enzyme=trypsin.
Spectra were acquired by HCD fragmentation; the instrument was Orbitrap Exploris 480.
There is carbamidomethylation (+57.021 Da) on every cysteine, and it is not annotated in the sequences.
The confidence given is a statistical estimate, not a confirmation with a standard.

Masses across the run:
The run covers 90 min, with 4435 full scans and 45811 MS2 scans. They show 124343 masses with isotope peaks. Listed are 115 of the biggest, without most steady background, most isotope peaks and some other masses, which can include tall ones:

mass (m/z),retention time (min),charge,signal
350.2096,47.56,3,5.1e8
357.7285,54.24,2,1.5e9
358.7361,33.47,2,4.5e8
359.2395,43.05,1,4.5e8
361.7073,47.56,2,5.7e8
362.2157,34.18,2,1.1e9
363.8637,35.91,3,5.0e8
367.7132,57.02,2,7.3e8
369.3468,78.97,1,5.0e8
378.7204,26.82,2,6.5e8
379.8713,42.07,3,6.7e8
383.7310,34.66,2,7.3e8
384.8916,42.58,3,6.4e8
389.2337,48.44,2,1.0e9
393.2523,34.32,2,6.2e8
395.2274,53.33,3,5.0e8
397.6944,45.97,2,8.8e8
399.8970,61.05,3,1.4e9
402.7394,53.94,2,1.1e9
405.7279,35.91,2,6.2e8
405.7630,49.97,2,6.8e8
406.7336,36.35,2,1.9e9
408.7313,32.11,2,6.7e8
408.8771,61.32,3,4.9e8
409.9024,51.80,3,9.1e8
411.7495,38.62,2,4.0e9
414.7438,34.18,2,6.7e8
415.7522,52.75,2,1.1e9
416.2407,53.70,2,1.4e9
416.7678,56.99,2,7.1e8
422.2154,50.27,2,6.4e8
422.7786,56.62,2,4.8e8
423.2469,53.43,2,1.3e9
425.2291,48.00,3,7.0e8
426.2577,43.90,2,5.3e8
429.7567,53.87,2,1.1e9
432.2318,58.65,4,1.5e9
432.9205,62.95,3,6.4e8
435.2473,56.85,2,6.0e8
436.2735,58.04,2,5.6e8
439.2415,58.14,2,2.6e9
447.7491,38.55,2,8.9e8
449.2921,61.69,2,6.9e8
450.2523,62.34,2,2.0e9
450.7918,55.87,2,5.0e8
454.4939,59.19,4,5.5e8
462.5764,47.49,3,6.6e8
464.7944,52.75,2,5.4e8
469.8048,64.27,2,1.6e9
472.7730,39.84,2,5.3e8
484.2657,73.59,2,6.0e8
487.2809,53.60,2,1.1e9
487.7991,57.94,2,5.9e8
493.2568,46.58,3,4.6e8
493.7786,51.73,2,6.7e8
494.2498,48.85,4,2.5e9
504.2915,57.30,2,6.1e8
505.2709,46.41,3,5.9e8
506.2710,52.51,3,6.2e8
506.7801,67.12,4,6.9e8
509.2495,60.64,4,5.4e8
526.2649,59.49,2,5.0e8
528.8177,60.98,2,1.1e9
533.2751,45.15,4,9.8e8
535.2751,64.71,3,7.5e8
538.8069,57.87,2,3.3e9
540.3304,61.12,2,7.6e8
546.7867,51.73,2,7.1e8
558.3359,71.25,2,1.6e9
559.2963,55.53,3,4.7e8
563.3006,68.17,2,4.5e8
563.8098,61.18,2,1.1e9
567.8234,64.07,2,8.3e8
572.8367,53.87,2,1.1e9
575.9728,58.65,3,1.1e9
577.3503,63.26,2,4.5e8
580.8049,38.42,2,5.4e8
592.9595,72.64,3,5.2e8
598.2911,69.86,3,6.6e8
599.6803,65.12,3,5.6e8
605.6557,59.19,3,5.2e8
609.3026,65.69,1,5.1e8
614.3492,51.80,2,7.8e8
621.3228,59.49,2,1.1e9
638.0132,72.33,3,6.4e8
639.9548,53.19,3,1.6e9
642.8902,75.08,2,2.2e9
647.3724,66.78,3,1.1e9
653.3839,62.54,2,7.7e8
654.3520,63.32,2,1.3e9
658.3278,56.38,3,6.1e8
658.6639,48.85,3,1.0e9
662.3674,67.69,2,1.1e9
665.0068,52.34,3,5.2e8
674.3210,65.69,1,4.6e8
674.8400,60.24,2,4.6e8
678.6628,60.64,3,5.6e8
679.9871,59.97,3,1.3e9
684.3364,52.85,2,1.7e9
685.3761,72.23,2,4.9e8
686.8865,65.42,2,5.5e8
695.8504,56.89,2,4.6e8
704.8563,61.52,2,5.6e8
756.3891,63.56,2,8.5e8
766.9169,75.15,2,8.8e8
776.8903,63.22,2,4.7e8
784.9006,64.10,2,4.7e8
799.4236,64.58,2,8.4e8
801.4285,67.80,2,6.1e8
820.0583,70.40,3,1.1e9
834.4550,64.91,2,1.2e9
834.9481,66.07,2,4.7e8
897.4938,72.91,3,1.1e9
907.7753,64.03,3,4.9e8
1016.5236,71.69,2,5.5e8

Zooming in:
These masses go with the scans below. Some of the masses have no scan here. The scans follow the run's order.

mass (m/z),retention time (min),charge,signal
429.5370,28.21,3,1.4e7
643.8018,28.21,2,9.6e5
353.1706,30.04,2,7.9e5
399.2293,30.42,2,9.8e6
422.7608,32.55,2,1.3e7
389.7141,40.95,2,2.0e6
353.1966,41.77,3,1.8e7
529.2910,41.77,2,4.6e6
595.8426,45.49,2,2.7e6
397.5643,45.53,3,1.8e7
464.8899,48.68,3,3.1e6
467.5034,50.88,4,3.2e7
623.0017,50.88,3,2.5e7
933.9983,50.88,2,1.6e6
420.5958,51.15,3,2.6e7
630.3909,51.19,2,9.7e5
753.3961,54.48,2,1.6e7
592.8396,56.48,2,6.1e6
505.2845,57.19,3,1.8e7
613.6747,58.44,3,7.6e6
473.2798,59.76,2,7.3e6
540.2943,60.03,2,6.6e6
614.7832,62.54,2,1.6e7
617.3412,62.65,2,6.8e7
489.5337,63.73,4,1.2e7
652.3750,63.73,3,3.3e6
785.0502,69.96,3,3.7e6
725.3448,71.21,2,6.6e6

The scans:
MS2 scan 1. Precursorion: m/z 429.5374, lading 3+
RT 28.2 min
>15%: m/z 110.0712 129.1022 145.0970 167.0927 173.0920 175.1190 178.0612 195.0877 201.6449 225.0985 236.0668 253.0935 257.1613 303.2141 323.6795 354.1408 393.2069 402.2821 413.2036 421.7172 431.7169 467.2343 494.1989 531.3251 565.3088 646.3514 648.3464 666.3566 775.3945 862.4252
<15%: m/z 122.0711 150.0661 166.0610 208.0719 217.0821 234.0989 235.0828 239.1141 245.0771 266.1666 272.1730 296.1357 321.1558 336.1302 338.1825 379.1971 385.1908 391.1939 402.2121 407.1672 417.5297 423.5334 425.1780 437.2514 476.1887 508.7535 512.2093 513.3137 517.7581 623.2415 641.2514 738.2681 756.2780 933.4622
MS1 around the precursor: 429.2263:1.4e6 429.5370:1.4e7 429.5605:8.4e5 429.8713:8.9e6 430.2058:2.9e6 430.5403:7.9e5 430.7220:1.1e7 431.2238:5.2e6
Hits:
1. DHTASEDEVKR - 99%
Peak assignments: 175.1190 [y1], 303.2141 [y2], 402.2821 [y3], 201.6449 [y3^2], 531.3251 [y4], 266.1666 [y4^2], 646.3514 [y5], 323.6795 [y5^2], 775.3945 [y6], 862.4252 [y7], 431.7169 [y7^2], 933.4622 [y8], 467.2343 [y8^2], 517.7581 [y9^2], 391.1939 [y10^3], 253.0935 [b2], 354.1408 [b3], 425.1780 [b4], 512.2093 [b5], 641.2514 [b6], 756.2780 [b7], 513.3137 [y4-H2O], 257.1613 [y4-H2O^2], 379.1971 [y6-H2O^2], 508.7535 [y9-H2O^2], 235.0828 [b2-H2O], 336.1302 [b3-H2O], 407.1672 [b4-H2O], 494.1989 [b5-H2O], 623.2415 [b6-H2O], 738.2681 [b7-H2O], 225.0985 [a2], 423.5334 [prec-H2O^3], 145.0970 [internal TA-CO], 173.0920 [internal TA], 217.0821 [internal SE], 239.1141 [internal HT], 245.0771 [internal ED], 110.0712 [H immonium]

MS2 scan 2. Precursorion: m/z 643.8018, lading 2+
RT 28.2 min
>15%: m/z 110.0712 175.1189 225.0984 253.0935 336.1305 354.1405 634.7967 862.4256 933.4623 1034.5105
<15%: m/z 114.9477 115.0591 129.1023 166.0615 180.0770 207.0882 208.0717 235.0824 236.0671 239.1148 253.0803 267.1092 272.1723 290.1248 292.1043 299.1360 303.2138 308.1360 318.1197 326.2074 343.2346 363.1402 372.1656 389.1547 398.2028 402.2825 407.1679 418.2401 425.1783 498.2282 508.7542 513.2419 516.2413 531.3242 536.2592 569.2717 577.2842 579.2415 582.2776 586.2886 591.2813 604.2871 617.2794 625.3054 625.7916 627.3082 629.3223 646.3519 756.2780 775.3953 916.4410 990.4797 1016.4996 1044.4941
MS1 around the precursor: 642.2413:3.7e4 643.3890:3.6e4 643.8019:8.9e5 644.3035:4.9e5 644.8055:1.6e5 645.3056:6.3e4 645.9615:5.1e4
The same neutral mass as scan 1, at another charge and at about the same time. Recurring here: scan 1's y1, y2, y3, y4, y5, y6, y7 and y8.
Hits:
1. DHTASEDEVKR - 99%
Peak assignments: 175.1189 [y1], 303.2138 [y2], 402.2825 [y3], 531.3242 [y4], 646.3519 [y5], 775.3953 [y6], 862.4256 [y7], 933.4623 [y8], 1034.5105 [y9], 586.2886 [y10^2], 253.0935 [b2], 354.1405 [b3], 425.1783 [b4], 756.2780 [b7], 629.3223 [y5-NH3], 916.4410 [y8-NH3], 1016.4996 [y9-H2O], 508.7542 [y9-H2O^2], 577.2842 [y10-H2O^2], 235.0824 [b2-H2O], 336.1305 [b3-H2O], 407.1679 [b4-H2O], 225.0984 [a2], 634.7967 [prec-H2O^2], 239.1148 [internal HT], 110.0712 [H immonium]

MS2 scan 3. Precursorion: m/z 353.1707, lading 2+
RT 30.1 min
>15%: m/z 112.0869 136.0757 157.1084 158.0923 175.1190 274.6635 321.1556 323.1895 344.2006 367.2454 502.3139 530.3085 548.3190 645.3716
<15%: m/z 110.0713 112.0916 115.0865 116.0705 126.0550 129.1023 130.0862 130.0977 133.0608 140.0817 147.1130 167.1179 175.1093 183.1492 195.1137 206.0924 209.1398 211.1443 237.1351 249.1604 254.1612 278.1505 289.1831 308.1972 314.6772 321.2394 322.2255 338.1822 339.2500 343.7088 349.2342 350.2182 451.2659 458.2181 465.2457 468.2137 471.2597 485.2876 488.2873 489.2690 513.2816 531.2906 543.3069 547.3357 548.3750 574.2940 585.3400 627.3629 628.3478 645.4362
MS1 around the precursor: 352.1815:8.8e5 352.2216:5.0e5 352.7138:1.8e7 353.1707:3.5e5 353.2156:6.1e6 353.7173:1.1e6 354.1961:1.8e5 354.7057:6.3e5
Hits: unidentified

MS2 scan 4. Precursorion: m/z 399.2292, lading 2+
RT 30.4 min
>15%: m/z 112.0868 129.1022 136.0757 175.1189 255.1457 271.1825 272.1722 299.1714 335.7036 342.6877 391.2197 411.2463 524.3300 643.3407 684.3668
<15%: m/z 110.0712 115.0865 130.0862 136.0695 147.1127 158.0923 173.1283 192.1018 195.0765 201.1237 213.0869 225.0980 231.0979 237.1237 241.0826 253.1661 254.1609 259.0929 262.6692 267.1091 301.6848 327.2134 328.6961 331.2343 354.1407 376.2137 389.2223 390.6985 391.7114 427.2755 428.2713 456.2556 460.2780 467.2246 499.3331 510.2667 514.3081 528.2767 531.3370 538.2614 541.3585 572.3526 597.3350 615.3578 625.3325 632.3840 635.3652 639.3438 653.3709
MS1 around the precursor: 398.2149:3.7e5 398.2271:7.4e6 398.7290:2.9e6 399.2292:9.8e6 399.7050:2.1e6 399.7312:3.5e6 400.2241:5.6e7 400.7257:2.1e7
Hits:
1. ISHELAK - 80%
2. anything else - 20%
Peak assignments: 147.1127 [y1], 331.2343 [y3], 460.2780 [y4], 597.3350 [y5], 299.1714 [y5^2], 684.3668 [y6], 342.6877 [y6^2], 201.1237 [b2], 467.2246 [b4], 129.1022 [y1-H2O], 130.0862 [y1-NH3], 173.1283 [a2], 110.0712 [H immonium]

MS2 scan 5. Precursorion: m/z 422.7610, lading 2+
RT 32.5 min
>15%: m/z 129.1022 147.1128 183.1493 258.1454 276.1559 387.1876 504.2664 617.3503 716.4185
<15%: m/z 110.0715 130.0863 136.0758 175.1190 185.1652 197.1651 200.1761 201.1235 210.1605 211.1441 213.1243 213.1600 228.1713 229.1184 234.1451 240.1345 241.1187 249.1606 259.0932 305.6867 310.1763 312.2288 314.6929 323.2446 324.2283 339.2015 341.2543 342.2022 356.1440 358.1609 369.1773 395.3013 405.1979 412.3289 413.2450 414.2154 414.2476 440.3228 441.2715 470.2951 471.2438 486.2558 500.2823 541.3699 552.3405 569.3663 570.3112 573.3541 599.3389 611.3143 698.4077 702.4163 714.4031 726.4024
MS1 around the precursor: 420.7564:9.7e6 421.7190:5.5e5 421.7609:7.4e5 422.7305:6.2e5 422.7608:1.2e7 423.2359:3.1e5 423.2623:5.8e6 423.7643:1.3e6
Hits:
1. KVLVEEK - 99%
Peak assignments: 147.1128 [y1], 276.1559 [y2], 405.1979 [y3], 504.2664 [y4], 617.3503 [y5], 716.4185 [y6], 228.1713 [b2], 341.2543 [b3], 440.3228 [b4], 569.3663 [b5], 698.4077 [b6], 129.1022 [y1-H2O], 130.0863 [y1-NH3], 258.1454 [y2-H2O], 387.1876 [y3-H2O], 486.2558 [y4-H2O], 599.3389 [y5-H2O], 210.1605 [b2-H2O], 211.1441 [b2-NH3], 323.2446 [b3-H2O], 324.2283 [b3-NH3], 552.3405 [b5-NH3], 200.1761 [a2], 412.3289 [a4], 541.3699 [a5], 414.2476 [prec-NH3^2], 185.1652 [internal VL-CO], 201.1235 [internal VE-CO], 213.1600 [internal VL], 229.1184 [internal VE], 259.0932 [internal EE], 312.2288 [internal VLV], 342.2022 [internal LVE], 358.1609 [internal VEE], 441.2715 [internal VLVE], 471.2438 [internal LVEE]

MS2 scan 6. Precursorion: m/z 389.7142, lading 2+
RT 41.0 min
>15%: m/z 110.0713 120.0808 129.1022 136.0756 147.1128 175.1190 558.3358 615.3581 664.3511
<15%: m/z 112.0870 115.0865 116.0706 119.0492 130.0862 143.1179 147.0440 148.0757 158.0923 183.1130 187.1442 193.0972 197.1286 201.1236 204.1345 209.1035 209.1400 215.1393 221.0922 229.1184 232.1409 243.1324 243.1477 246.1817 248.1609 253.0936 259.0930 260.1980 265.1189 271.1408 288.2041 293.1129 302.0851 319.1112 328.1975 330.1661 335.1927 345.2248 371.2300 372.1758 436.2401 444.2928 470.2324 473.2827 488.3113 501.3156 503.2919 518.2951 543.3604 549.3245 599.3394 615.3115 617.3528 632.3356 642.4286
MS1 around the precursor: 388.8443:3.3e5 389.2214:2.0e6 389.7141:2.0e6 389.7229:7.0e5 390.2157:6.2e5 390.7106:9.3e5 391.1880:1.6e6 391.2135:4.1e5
Hits:
1. YGGGVIGR - 99%
Peak assignments: 175.1190 [y1], 232.1409 [y2], 345.2248 [y3], 444.2928 [y4], 501.3156 [y5], 558.3358 [y6], 615.3581 [y7], 221.0922 [b2], 158.0923 [y1-NH3], 328.1975 [y3-NH3], 193.0972 [a2], 271.1408 [internal GGGV], 112.0870 [R-NH3 immonium], 136.0756 [Y immonium]

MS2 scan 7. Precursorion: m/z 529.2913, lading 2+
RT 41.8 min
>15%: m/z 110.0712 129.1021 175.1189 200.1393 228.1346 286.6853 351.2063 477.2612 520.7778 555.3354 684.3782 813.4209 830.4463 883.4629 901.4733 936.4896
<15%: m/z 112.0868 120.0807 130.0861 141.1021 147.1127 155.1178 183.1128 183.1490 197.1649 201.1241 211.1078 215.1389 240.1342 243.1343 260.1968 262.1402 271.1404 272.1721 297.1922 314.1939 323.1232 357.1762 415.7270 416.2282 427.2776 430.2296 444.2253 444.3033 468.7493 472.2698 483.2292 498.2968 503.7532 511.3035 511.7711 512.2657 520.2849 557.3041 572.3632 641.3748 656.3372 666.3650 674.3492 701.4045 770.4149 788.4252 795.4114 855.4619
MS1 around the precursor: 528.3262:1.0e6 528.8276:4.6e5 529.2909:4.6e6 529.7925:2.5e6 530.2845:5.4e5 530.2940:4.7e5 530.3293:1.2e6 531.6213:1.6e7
Hits:
1. NLEEQLRR - 99%
Peak assignments: 175.1189 [y1], 444.3033 [y3], 572.3632 [y4], 286.6853 [y4^2], 701.4045 [y5], 351.2063 [y5^2], 830.4463 [y6], 415.7270 [y6^2], 472.2698 [y7^2], 228.1346 [b2], 357.1762 [b3], 883.4629 [b7], 314.1939 [y2-NH3], 427.2776 [y3-NH3], 555.3354 [y4-NH3], 684.3782 [y5-NH3], 813.4209 [y6-NH3], 211.1078 [b2-NH3], 200.1393 [a2], 520.2849 [prec-H2O^2], 520.7778 [prec-NH3^2], 215.1389 [internal LE-CO], 243.1343 [internal LE], 112.0868 [R-NH3 immonium], 416.2282 [y6^2 isotope]

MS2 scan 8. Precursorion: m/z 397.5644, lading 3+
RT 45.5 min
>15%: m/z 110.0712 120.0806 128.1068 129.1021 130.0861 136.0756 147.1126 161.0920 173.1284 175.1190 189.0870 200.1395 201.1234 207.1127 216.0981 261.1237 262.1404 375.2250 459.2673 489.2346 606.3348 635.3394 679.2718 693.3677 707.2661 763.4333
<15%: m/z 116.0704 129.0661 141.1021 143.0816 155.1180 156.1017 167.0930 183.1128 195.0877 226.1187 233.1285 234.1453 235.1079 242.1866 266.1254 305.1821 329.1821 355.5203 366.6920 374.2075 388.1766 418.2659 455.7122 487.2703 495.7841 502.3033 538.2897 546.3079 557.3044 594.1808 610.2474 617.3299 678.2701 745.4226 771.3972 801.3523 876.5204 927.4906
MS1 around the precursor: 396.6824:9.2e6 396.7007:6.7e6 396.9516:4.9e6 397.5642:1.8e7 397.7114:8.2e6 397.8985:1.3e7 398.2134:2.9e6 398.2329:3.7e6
Hits:
1. VTNIKPYIDK - 99%
Peak assignments: 147.1126 [y1], 262.1404 [y2], 375.2250 [y3], 538.2897 [y4], 635.3394 [y5], 763.4333 [y6], 876.5204 [y7], 495.7841 [y8^2], 546.3079 [y9^2], 201.1234 [b2], 129.1021 [y1-H2O], 130.0861 [y1-NH3], 617.3299 [y5-H2O], 745.4226 [y6-H2O], 487.2703 [y8-NH3^2], 183.1128 [b2-H2O], 173.1284 [a2], 329.1821 [internal TNI], 374.2075 [internal PYI], 489.2346 [internal PYID], 502.3033 [internal IKPY], 136.0756 [Y immonium]

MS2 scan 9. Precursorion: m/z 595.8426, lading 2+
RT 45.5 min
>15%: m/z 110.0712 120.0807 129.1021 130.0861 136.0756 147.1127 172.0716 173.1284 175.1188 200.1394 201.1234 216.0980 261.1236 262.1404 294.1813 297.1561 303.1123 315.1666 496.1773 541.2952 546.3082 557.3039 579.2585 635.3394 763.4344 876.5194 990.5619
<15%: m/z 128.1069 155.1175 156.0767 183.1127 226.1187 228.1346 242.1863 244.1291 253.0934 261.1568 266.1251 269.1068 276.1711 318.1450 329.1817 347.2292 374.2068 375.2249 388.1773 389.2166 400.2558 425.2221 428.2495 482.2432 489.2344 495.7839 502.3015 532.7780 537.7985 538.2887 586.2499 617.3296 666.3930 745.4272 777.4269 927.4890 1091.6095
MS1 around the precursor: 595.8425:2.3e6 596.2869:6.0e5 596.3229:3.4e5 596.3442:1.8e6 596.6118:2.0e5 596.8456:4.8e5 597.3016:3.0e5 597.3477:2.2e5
The same neutral mass as scan 8, at another charge and at about the same time. Shared peaks include scan 8's y2, y3, y4, y5, y6, y7, y8^2 and y9^2.
Hits:
1. VTNIKPYIDK - 99%
Peak assignments: 147.1127 [y1], 262.1404 [y2], 375.2249 [y3], 538.2887 [y4], 635.3394 [y5], 763.4344 [y6], 876.5194 [y7], 990.5619 [y8], 495.7839 [y8^2], 1091.6095 [y9], 546.3082 [y9^2], 201.1234 [b2], 315.1666 [b3], 428.2495 [b4], 129.1021 [y1-H2O], 130.0861 [y1-NH3], 244.1291 [y2-H2O], 617.3296 [y5-H2O], 745.4272 [y6-H2O], 537.7985 [y9-NH3^2], 183.1127 [b2-H2O], 297.1561 [b3-H2O], 173.1284 [a2], 400.2558 [a4], 200.1394 [internal NI-CO], 216.0980 [internal TN], 228.1346 [internal NI], 242.1863 [internal IK], 261.1236 [internal PY], 329.1817 [internal TNI], 374.2068 [internal PYI], 389.2166 [internal KPY], 489.2344 [internal PYID], 502.3015 [internal IKPY], 136.0756 [Y immonium]

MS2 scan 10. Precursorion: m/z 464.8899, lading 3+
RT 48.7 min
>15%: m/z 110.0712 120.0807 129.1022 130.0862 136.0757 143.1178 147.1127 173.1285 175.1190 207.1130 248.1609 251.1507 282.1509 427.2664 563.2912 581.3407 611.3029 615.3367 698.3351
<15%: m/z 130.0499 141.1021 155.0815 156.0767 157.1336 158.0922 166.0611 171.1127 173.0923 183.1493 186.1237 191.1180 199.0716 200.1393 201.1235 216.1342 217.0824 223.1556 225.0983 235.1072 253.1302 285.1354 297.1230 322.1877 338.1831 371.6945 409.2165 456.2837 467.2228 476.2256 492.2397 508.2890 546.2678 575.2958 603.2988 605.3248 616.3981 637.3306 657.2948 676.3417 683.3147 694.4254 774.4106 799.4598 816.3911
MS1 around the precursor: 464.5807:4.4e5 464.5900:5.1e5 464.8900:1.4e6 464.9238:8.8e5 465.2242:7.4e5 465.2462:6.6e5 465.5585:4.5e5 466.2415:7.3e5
Hits:
1. IHSEFSEPGSFR - 99%
Peak assignments: 175.1190 [y1], 322.1877 [y2], 409.2165 [y3], 563.2912 [y5], 282.1509 [y5^2], 251.1507 [b2], 338.1831 [b3], 467.2228 [b4], 158.0922 [y1-NH3], 546.2678 [y5-NH3], 683.3147 [b6-H2O], 223.1556 [a2], 110.0712 [H immonium], 120.0807 [F immonium]

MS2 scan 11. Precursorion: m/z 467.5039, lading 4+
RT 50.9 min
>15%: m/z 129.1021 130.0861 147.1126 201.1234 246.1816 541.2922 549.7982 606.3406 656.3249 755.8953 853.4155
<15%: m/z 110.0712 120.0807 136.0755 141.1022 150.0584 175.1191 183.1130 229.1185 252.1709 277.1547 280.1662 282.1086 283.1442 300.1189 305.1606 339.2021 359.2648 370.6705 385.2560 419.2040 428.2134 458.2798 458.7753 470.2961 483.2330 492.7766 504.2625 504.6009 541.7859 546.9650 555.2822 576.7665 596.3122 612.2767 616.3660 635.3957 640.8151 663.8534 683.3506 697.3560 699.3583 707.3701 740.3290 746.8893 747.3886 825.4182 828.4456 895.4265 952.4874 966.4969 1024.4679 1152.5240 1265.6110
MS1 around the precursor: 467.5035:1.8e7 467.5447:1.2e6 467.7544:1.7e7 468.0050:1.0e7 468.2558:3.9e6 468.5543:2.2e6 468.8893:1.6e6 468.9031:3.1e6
Hits:
1. DLKPSDLNRPDEQLVK - 99%
Peak assignments: 147.1126 [y1], 246.1816 [y2], 359.2648 [y3], 616.3660 [y5], 828.4456 [y7], 492.7766 [y8^2], 549.7982 [y9^2], 606.3406 [y10^2], 663.8534 [y11^2], 707.3701 [y12^2], 755.8953 [y13^2], 504.2625 [y13^3], 546.9650 [y14^3], 229.1185 [b2], 541.2922 [b5], 656.3249 [b6], 129.1021 [y1-H2O], 130.0861 [y1-NH3], 470.2961 [y4-NH3], 746.8893 [y13-H2O^2], 747.3886 [y13-NH3^2], 339.2021 [b3-H2O], 201.1234 [a2], 282.1086 [internal PSD-H2O], 300.1189 [internal PSD], 428.2134 [internal KPSD], 483.2330 [internal NRPD], 683.3506 [internal PSDLNR], 504.6009 [y13^3 isotope]

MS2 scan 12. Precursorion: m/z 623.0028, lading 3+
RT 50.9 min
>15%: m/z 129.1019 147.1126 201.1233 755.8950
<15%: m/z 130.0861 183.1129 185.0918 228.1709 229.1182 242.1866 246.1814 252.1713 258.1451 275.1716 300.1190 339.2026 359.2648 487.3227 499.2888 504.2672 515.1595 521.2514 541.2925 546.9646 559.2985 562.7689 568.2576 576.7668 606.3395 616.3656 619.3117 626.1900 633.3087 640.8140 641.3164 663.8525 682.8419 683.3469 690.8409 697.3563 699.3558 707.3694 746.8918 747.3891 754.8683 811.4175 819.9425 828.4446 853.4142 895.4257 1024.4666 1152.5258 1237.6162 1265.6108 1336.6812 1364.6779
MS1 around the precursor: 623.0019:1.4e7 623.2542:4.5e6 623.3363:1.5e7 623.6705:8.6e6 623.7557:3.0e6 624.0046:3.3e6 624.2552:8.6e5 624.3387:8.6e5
Same neutral mass as scan 11, in a different charge state and at about the same time. Recurring here: that scan's y5, y7, y10^2, y11^2, y12^2, y13^2, y13^3 and y14^3.
Hits:
1. DLKPSDLNRPDEQLVK - 99%
Peak assignments: 147.1126 [y1], 246.1814 [y2], 359.2648 [y3], 487.3227 [y4], 616.3656 [y5], 828.4446 [y7], 606.3395 [y10^2], 663.8525 [y11^2], 707.3694 [y12^2], 755.8950 [y13^2], 504.2672 [y13^3], 819.9425 [y14^2], 546.9646 [y14^3], 229.1182 [b2], 541.2925 [b5], 690.8409 [b12^2], 754.8683 [b13^2], 811.4175 [b14^2], 129.1019 [y1-H2O], 130.0861 [y1-NH3], 228.1709 [y2-H2O], 746.8918 [y13-H2O^2], 747.3891 [y13-NH3^2], 339.2026 [b3-H2O], 201.1233 [a2], 185.0918 [internal PS], 242.1866 [internal LK], 300.1190 [internal PSD], 683.3469 [internal PSDLNR]

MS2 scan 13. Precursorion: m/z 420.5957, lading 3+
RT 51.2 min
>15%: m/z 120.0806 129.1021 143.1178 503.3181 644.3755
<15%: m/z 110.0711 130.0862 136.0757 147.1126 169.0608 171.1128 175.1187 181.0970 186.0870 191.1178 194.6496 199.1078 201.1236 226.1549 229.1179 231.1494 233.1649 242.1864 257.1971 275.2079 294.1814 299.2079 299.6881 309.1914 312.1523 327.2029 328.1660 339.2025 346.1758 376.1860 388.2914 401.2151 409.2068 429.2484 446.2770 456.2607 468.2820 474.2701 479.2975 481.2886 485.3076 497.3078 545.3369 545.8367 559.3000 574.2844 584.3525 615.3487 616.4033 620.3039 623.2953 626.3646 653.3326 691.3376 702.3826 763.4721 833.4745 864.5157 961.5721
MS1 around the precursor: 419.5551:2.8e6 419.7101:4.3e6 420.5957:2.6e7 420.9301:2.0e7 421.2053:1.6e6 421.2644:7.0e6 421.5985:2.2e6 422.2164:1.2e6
Hits:
1. GIKPTFIDLKK - 99%
Peak assignments: 147.1126 [y1], 275.2079 [y2], 388.2914 [y3], 194.6496 [y3^2], 503.3181 [y4], 616.4033 [y5], 763.4721 [y6], 864.5157 [y7], 961.5721 [y8], 481.2886 [y8^2], 545.3369 [y9^2], 171.1128 [b2], 299.2079 [b3], 497.3078 [b5], 644.3755 [b6], 129.1021 [y1-H2O], 130.0862 [y1-NH3], 257.1971 [y2-H2O], 485.3076 [y4-H2O], 479.2975 [b5-H2O], 626.3646 [b6-H2O], 143.1178 [a2], 181.0970 [internal PT-H2O], 199.1078 [internal PT], 201.1236 [internal ID-CO], 226.1549 [internal KP], 229.1179 [internal ID], 242.1864 [internal IK], 309.1914 [internal KPT-H2O], 327.2029 [internal KPT], 328.1660 [internal PTF-H2O], 346.1758 [internal PTF], 376.1860 [internal FID], 474.2701 [internal KPTF], 574.2844 [internal PTFID], 120.0806 [F immonium], 545.8367 [y9^2 isotope]

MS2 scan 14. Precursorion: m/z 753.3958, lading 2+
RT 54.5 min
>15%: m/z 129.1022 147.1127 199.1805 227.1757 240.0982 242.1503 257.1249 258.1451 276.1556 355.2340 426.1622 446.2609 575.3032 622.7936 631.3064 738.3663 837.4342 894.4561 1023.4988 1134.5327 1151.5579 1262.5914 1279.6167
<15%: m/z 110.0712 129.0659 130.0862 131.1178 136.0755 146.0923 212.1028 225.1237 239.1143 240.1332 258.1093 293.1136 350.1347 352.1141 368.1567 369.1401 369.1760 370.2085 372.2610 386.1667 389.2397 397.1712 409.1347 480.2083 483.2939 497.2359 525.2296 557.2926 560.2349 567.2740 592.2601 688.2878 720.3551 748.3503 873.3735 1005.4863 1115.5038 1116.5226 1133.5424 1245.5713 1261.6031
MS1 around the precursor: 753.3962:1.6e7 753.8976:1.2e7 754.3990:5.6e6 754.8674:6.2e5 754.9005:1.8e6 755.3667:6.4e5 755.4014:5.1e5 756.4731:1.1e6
Hits:
1. LLQQEGVYEGLEK - 99%
Peak assignments: 147.1127 [y1], 276.1556 [y2], 389.2397 [y3], 446.2609 [y4], 575.3032 [y5], 738.3663 [y6], 837.4342 [y7], 894.4561 [y8], 1023.4988 [y9], 1151.5579 [y10], 1279.6167 [y11], 227.1757 [b2], 355.2340 [b3], 483.2939 [b4], 129.1022 [y1-H2O], 130.0862 [y1-NH3], 258.1451 [y2-H2O], 557.2926 [y5-H2O], 720.3551 [y6-H2O], 1005.4863 [y9-H2O], 1133.5424 [y10-H2O], 1134.5327 [y10-NH3], 567.2740 [y10-H2O^2], 1261.6031 [y11-H2O], 1262.5914 [y11-NH3], 631.3064 [y11-H2O^2], 199.1805 [a2], 240.0982 [internal QE-H2O], 242.1503 [internal LQ], 257.1249 [internal QQ], 258.1093 [internal QE], 293.1136 [internal YE], 350.1347 [internal YEG], 368.1567 [internal QQE-H2O], 370.2085 [internal LQQ], 386.1667 [internal QQE], 136.0755 [Y immonium]

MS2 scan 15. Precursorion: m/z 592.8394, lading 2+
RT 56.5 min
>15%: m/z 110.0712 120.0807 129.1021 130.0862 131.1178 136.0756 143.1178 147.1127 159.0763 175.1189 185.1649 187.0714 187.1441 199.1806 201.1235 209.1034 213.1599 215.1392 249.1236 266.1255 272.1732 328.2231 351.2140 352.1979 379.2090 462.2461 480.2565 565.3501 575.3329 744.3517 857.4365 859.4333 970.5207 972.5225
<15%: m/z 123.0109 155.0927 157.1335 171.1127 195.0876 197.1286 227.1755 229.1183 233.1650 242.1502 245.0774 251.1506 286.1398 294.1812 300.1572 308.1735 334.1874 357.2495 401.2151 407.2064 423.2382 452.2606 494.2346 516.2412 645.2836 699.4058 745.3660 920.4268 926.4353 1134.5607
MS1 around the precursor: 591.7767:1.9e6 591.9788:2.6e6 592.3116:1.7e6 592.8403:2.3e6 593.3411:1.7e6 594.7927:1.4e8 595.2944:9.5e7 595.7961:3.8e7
Hits:
1. VIICEVNPIK - 90%
Peak assignments: 147.1127 [y1], 357.2495 [y3], 699.4058 [y6], 859.4333 [y7], 972.5225 [y8], 213.1599 [b2], 129.1021 [y1-H2O], 130.0862 [y1-NH3], 185.1649 [a2]

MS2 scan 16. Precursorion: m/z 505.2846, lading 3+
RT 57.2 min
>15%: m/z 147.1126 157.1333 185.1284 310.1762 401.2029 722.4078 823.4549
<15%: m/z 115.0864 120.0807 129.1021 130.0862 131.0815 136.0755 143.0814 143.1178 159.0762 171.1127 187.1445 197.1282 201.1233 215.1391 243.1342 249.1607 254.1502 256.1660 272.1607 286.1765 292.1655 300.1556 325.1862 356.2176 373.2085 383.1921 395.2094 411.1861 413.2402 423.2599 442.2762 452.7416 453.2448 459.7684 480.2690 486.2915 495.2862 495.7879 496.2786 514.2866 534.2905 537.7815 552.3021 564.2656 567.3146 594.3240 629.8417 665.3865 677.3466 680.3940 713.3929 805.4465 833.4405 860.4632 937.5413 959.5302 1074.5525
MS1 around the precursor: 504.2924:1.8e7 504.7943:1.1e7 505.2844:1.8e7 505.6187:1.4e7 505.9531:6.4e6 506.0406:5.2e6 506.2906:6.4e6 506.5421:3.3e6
Hits:
1. AALALDVFSHDVKK - 90%
Peak assignments: 147.1126 [y1], 713.3929 [y6], 860.4632 [y7], 959.5302 [y8], 480.2690 [y8^2], 1074.5525 [y9], 537.7815 [y9^2], 594.3240 [y10^2], 629.8417 [y11^2], 143.0814 [b2], 256.1660 [b3], 129.1021 [y1-H2O], 130.0862 [y1-NH3], 115.0864 [a2], 120.0807 [F immonium]
Probable co-eluting peptide: ALTGLEIYK [z=2] - 185.1284 [b2], 286.1765 [b3], 310.1762 [y2], 423.2599 [y3], 552.3021 [y4], 665.3865 [y5], 722.4078 [y6], 823.4549 [y7]

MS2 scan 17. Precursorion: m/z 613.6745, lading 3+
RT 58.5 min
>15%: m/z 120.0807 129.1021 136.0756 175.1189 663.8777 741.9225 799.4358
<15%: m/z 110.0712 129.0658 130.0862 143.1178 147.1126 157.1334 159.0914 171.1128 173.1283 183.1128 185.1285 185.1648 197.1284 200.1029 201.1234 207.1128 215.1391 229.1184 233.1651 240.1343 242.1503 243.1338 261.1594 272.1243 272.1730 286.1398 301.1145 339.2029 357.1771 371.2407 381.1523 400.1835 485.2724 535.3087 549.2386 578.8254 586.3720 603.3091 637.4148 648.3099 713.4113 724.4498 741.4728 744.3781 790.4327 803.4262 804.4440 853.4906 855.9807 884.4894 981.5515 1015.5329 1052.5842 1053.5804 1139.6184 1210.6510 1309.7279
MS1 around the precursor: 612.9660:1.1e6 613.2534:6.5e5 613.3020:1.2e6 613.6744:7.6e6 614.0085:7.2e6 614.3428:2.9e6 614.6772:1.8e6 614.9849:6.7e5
Hits:
1. AGIDGVVASAQESPILRR - 99%
Peak assignments: 175.1189 [y1], 741.4728 [y6], 371.2407 [y6^2], 535.3087 [y9^2], 578.8254 [y10^2], 663.8777 [y12^2], 713.4113 [y13^2], 741.9225 [y14^2], 799.4358 [y15^2], 855.9807 [y16^2], 884.4894 [y17^2], 129.0658 [b2], 242.1503 [b3], 357.1771 [b4], 637.4148 [y5-NH3], 724.4498 [y6-NH3], 853.4906 [y7-NH3], 981.5515 [y8-NH3], 1052.5842 [y9-NH3], 1139.6184 [y10-NH3], 1210.6510 [y11-NH3], 1309.7279 [y12-NH3], 790.4327 [y15-H2O^2], 143.1178 [internal GI-CO], 171.1128 [internal GI], 200.1029 [internal AQ], 201.1234 [internal ID-CO], 229.1184 [internal ID], 272.1243 [internal DGV], 286.1398 [internal GID], 1053.5804 [y9-NH3 isotope]

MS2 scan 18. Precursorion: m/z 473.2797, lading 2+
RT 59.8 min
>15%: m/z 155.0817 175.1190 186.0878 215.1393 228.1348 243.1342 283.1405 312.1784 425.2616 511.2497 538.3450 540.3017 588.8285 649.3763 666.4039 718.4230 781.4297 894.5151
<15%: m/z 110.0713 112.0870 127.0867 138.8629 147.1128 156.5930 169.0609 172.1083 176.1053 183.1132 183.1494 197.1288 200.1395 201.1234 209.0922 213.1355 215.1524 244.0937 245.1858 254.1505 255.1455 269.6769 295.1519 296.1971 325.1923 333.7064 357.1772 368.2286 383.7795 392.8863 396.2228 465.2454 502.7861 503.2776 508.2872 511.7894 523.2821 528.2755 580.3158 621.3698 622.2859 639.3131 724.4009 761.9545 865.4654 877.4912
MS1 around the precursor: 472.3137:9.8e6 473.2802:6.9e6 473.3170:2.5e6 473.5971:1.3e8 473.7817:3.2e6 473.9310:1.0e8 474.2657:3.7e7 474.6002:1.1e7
Hits:
1. INPLFSVR - 40%
2. anything else - 60%
Peak assignments: 175.1190 [y1], 508.2872 [y4], 621.3698 [y5], 718.4230 [y6], 228.1348 [b2], 325.1923 [b3], 200.1395 [a2], 112.0870 [R-NH3 immonium]
Probable co-eluting peptide: IEPGQLDQLLHR [z=3] - 243.1342 [b2], 312.1784 [y2], 425.2616 [y3], 538.3450 [y4], 666.4039 [y5], 781.4297 [y6], 894.5151 [y7]

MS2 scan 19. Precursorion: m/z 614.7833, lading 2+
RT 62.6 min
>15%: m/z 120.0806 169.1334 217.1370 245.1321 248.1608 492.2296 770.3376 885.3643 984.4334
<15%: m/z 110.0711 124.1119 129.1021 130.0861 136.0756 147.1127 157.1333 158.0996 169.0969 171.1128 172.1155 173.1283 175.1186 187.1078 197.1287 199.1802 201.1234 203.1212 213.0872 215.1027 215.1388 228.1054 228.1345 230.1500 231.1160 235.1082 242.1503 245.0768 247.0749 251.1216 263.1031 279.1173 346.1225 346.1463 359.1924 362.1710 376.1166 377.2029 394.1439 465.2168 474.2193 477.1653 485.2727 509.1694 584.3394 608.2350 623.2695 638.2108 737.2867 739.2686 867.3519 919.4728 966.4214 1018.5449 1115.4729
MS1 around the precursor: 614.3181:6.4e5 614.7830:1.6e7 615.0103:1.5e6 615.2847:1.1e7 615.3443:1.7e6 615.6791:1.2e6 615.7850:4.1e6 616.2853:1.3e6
Hits:
1. LMVDFMDETK - 99%
Peak assignments: 147.1127 [y1], 248.1608 [y2], 377.2029 [y3], 492.2296 [y4], 623.2695 [y5], 770.3376 [y6], 885.3643 [y7], 984.4334 [y8], 1115.4729 [y9], 245.1321 [b2], 129.1021 [y1-H2O], 130.0861 [y1-NH3], 230.1500 [y2-H2O], 359.1924 [y3-H2O], 474.2193 [y4-H2O], 867.3519 [y7-H2O], 966.4214 [y8-H2O], 217.1370 [a2], 187.1078 [internal VD-CO], 203.1212 [internal MV-CO], 215.1027 [internal VD], 231.1160 [internal MV], 235.1082 [internal DF-CO], 245.0768 [internal DE], 247.0749 [internal MD], 251.1216 [internal FM-CO], 263.1031 [internal DF], 279.1173 [internal FM], 346.1225 [internal DET], 362.1710 [internal VDF], 376.1166 [internal MDE], 394.1439 [internal DFM], 477.1653 [internal MDET], 509.1694 [internal DFMD], 120.0806 [F immonium]
Probable co-eluting peptide: LSGGVAVIQVGAATETELK [z=3] - 201.1234 [b2], 485.2727 [b6], 584.3394 [b7], 919.4728 [y9], 1018.5449 [y10]

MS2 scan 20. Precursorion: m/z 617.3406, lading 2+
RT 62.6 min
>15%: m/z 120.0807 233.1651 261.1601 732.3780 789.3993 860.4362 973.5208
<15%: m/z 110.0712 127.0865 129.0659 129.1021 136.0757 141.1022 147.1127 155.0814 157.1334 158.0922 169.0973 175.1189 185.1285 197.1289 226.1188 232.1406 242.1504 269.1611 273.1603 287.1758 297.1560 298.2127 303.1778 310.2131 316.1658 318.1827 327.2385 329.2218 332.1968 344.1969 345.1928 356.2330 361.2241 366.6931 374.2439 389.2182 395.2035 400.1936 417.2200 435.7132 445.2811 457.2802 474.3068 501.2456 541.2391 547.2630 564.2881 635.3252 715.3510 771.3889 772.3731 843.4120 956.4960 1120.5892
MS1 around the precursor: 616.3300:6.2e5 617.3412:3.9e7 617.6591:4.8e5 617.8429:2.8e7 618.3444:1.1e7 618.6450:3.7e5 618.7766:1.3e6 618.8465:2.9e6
Hits: no peptide assigned
Part of the spectrum fits: KYNPDLFIAGPAFNAGR [z=3] - 175.1189 [y1], 232.1406 [y2], 303.1778 [y3], 417.2200 [y4], 564.2881 [y5], 635.3252 [y6], 732.3780 [y7], 789.3993 [y8], 860.4362 [y9], 973.5208 [y10], 1120.5892 [y11]

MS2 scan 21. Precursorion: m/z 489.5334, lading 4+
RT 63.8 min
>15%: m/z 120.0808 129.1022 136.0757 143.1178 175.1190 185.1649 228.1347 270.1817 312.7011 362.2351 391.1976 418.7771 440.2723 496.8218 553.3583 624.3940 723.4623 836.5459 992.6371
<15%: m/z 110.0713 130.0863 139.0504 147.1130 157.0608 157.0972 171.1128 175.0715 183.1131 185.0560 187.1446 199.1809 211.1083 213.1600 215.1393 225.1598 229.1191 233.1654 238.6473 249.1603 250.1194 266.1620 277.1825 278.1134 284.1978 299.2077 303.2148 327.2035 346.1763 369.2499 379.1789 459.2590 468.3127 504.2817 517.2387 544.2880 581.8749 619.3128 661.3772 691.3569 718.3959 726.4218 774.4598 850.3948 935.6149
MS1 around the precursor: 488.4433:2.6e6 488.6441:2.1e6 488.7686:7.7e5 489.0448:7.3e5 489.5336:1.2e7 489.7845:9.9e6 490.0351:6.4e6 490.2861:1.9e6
Hits:
1. LNYIDSSGLGVLVAIHKR - 99%
Peak assignments: 175.1190 [y1], 303.2148 [y2], 440.2723 [y3], 553.3583 [y4], 277.1825 [y4^2], 624.3940 [y5], 312.7011 [y5^2], 723.4623 [y6], 362.2351 [y6^2], 836.5459 [y7], 418.7771 [y7^2], 935.6149 [y8], 468.3127 [y8^2], 992.6371 [y9], 496.8218 [y9^2], 581.8749 [y11^2], 726.4218 [y14^2], 228.1347 [b2], 391.1976 [b3], 504.2817 [b4], 619.3128 [b5], 850.3948 [b8], 211.1083 [b2-NH3], 129.1022 [internal GV-CO], 143.1178 [internal GL-CO], 157.0608 [internal SS-H2O], 157.0972 [internal GV], 171.1128 [internal GL], 175.0715 [internal SS], 185.1649 [internal VL-CO], 213.1600 [internal VL], 229.1191 [internal ID], 250.1194 [internal NY-CO], 266.1620 [internal HK], 270.1817 [internal LGV], 278.1134 [internal NY], 284.1978 [internal LVA], 327.2035 [internal GLGV], 369.2499 [internal GVLV], 110.0713 [H immonium], 136.0757 [Y immonium]

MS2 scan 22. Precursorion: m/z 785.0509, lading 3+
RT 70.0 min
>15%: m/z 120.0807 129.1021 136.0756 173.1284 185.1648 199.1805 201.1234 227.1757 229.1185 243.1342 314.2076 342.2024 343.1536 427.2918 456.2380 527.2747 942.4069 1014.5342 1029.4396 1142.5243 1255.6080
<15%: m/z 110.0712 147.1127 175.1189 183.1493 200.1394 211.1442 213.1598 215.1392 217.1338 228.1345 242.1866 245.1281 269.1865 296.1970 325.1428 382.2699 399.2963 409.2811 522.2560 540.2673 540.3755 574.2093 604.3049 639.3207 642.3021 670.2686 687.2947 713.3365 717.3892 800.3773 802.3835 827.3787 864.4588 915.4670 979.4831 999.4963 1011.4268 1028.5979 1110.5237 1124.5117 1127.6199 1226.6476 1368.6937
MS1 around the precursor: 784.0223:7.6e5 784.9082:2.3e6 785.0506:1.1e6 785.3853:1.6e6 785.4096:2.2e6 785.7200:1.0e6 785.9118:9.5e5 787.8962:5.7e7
Hits:
1. VLDSKEPTEPFMDFINSEVR - 90%
Peak assignments: 175.1189 [y1], 604.3049 [y5], 717.3892 [y6], 864.4588 [y7], 979.4831 [y8], 1110.5237 [y9], 213.1598 [b2], 999.4963 [b9], 540.2673 [b10-NH3^2], 185.1648 [a2], 120.0807 [F immonium]

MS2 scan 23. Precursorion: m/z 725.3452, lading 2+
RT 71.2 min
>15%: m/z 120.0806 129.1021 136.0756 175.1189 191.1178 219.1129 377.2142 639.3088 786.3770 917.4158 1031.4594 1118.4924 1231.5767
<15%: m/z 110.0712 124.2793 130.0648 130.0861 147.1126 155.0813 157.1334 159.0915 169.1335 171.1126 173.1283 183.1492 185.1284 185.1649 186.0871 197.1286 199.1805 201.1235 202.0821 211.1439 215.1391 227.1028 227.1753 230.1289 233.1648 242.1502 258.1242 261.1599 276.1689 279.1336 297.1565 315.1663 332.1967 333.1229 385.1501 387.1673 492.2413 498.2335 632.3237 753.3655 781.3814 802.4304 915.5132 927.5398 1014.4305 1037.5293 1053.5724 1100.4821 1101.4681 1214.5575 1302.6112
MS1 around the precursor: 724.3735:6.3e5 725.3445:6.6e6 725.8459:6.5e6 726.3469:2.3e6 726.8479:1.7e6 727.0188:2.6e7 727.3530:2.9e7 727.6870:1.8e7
Hits:
1. FAISNMFFDTTR - 99%
Peak assignments: 175.1189 [y1], 276.1689 [y2], 377.2142 [y3], 492.2413 [y4], 639.3088 [y5], 786.3770 [y6], 917.4158 [y7], 1031.4594 [y8], 1118.4924 [y9], 1231.5767 [y10], 1302.6112 [y11], 219.1129 [b2], 332.1967 [b3], 1014.4305 [y8-NH3], 1100.4821 [y9-H2O], 1101.4681 [y9-NH3], 1214.5575 [y10-NH3], 191.1178 [a2], 157.1334 [internal AI-CO], 173.1283 [internal IS-CO], 185.1284 [internal AI], 201.1235 [internal IS], 202.0821 [internal SN], 297.1565 [internal ISN-H2O], 315.1663 [internal ISN], 333.1229 [internal SNM], 120.0806 [F immonium]

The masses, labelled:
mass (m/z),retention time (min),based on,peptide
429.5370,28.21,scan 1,DHTASEDEVKR
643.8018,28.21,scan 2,DHTASEDEVKR
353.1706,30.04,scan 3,no label
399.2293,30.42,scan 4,ISHELAK (uncertain)
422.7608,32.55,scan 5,KVLVEEK
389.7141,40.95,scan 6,YGGGVIGR
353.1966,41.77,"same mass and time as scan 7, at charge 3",NLEEQLRR
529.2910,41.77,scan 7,NLEEQLRR
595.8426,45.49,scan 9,VTNIKPYIDK
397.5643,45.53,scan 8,VTNIKPYIDK
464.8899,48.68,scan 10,IHSEFSEPGSFR
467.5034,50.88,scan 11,DLKPSDLNRPDEQLVK
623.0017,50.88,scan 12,DLKPSDLNRPDEQLVK
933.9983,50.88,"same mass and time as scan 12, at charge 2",DLKPSDLNRPDEQLVK
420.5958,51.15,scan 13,GIKPTFIDLKK
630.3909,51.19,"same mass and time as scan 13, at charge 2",GIKPTFIDLKK
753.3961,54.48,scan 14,LLQQEGVYEGLEK
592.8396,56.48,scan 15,VIICEVNPIK
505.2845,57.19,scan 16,AALALDVFSHDVKK
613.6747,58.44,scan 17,AGIDGVVASAQESPILRR
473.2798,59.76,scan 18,INPLFSVR (only a guess)
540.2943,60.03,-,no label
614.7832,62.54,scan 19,LMVDFMDETK
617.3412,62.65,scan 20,no label
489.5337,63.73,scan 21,LNYIDSSGLGVLVAIHKR
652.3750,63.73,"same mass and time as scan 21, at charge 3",LNYIDSSGLGVLVAIHKR
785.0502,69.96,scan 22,VLDSKEPTEPFMDFINSEVR
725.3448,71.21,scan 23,FAISNMFFDTTR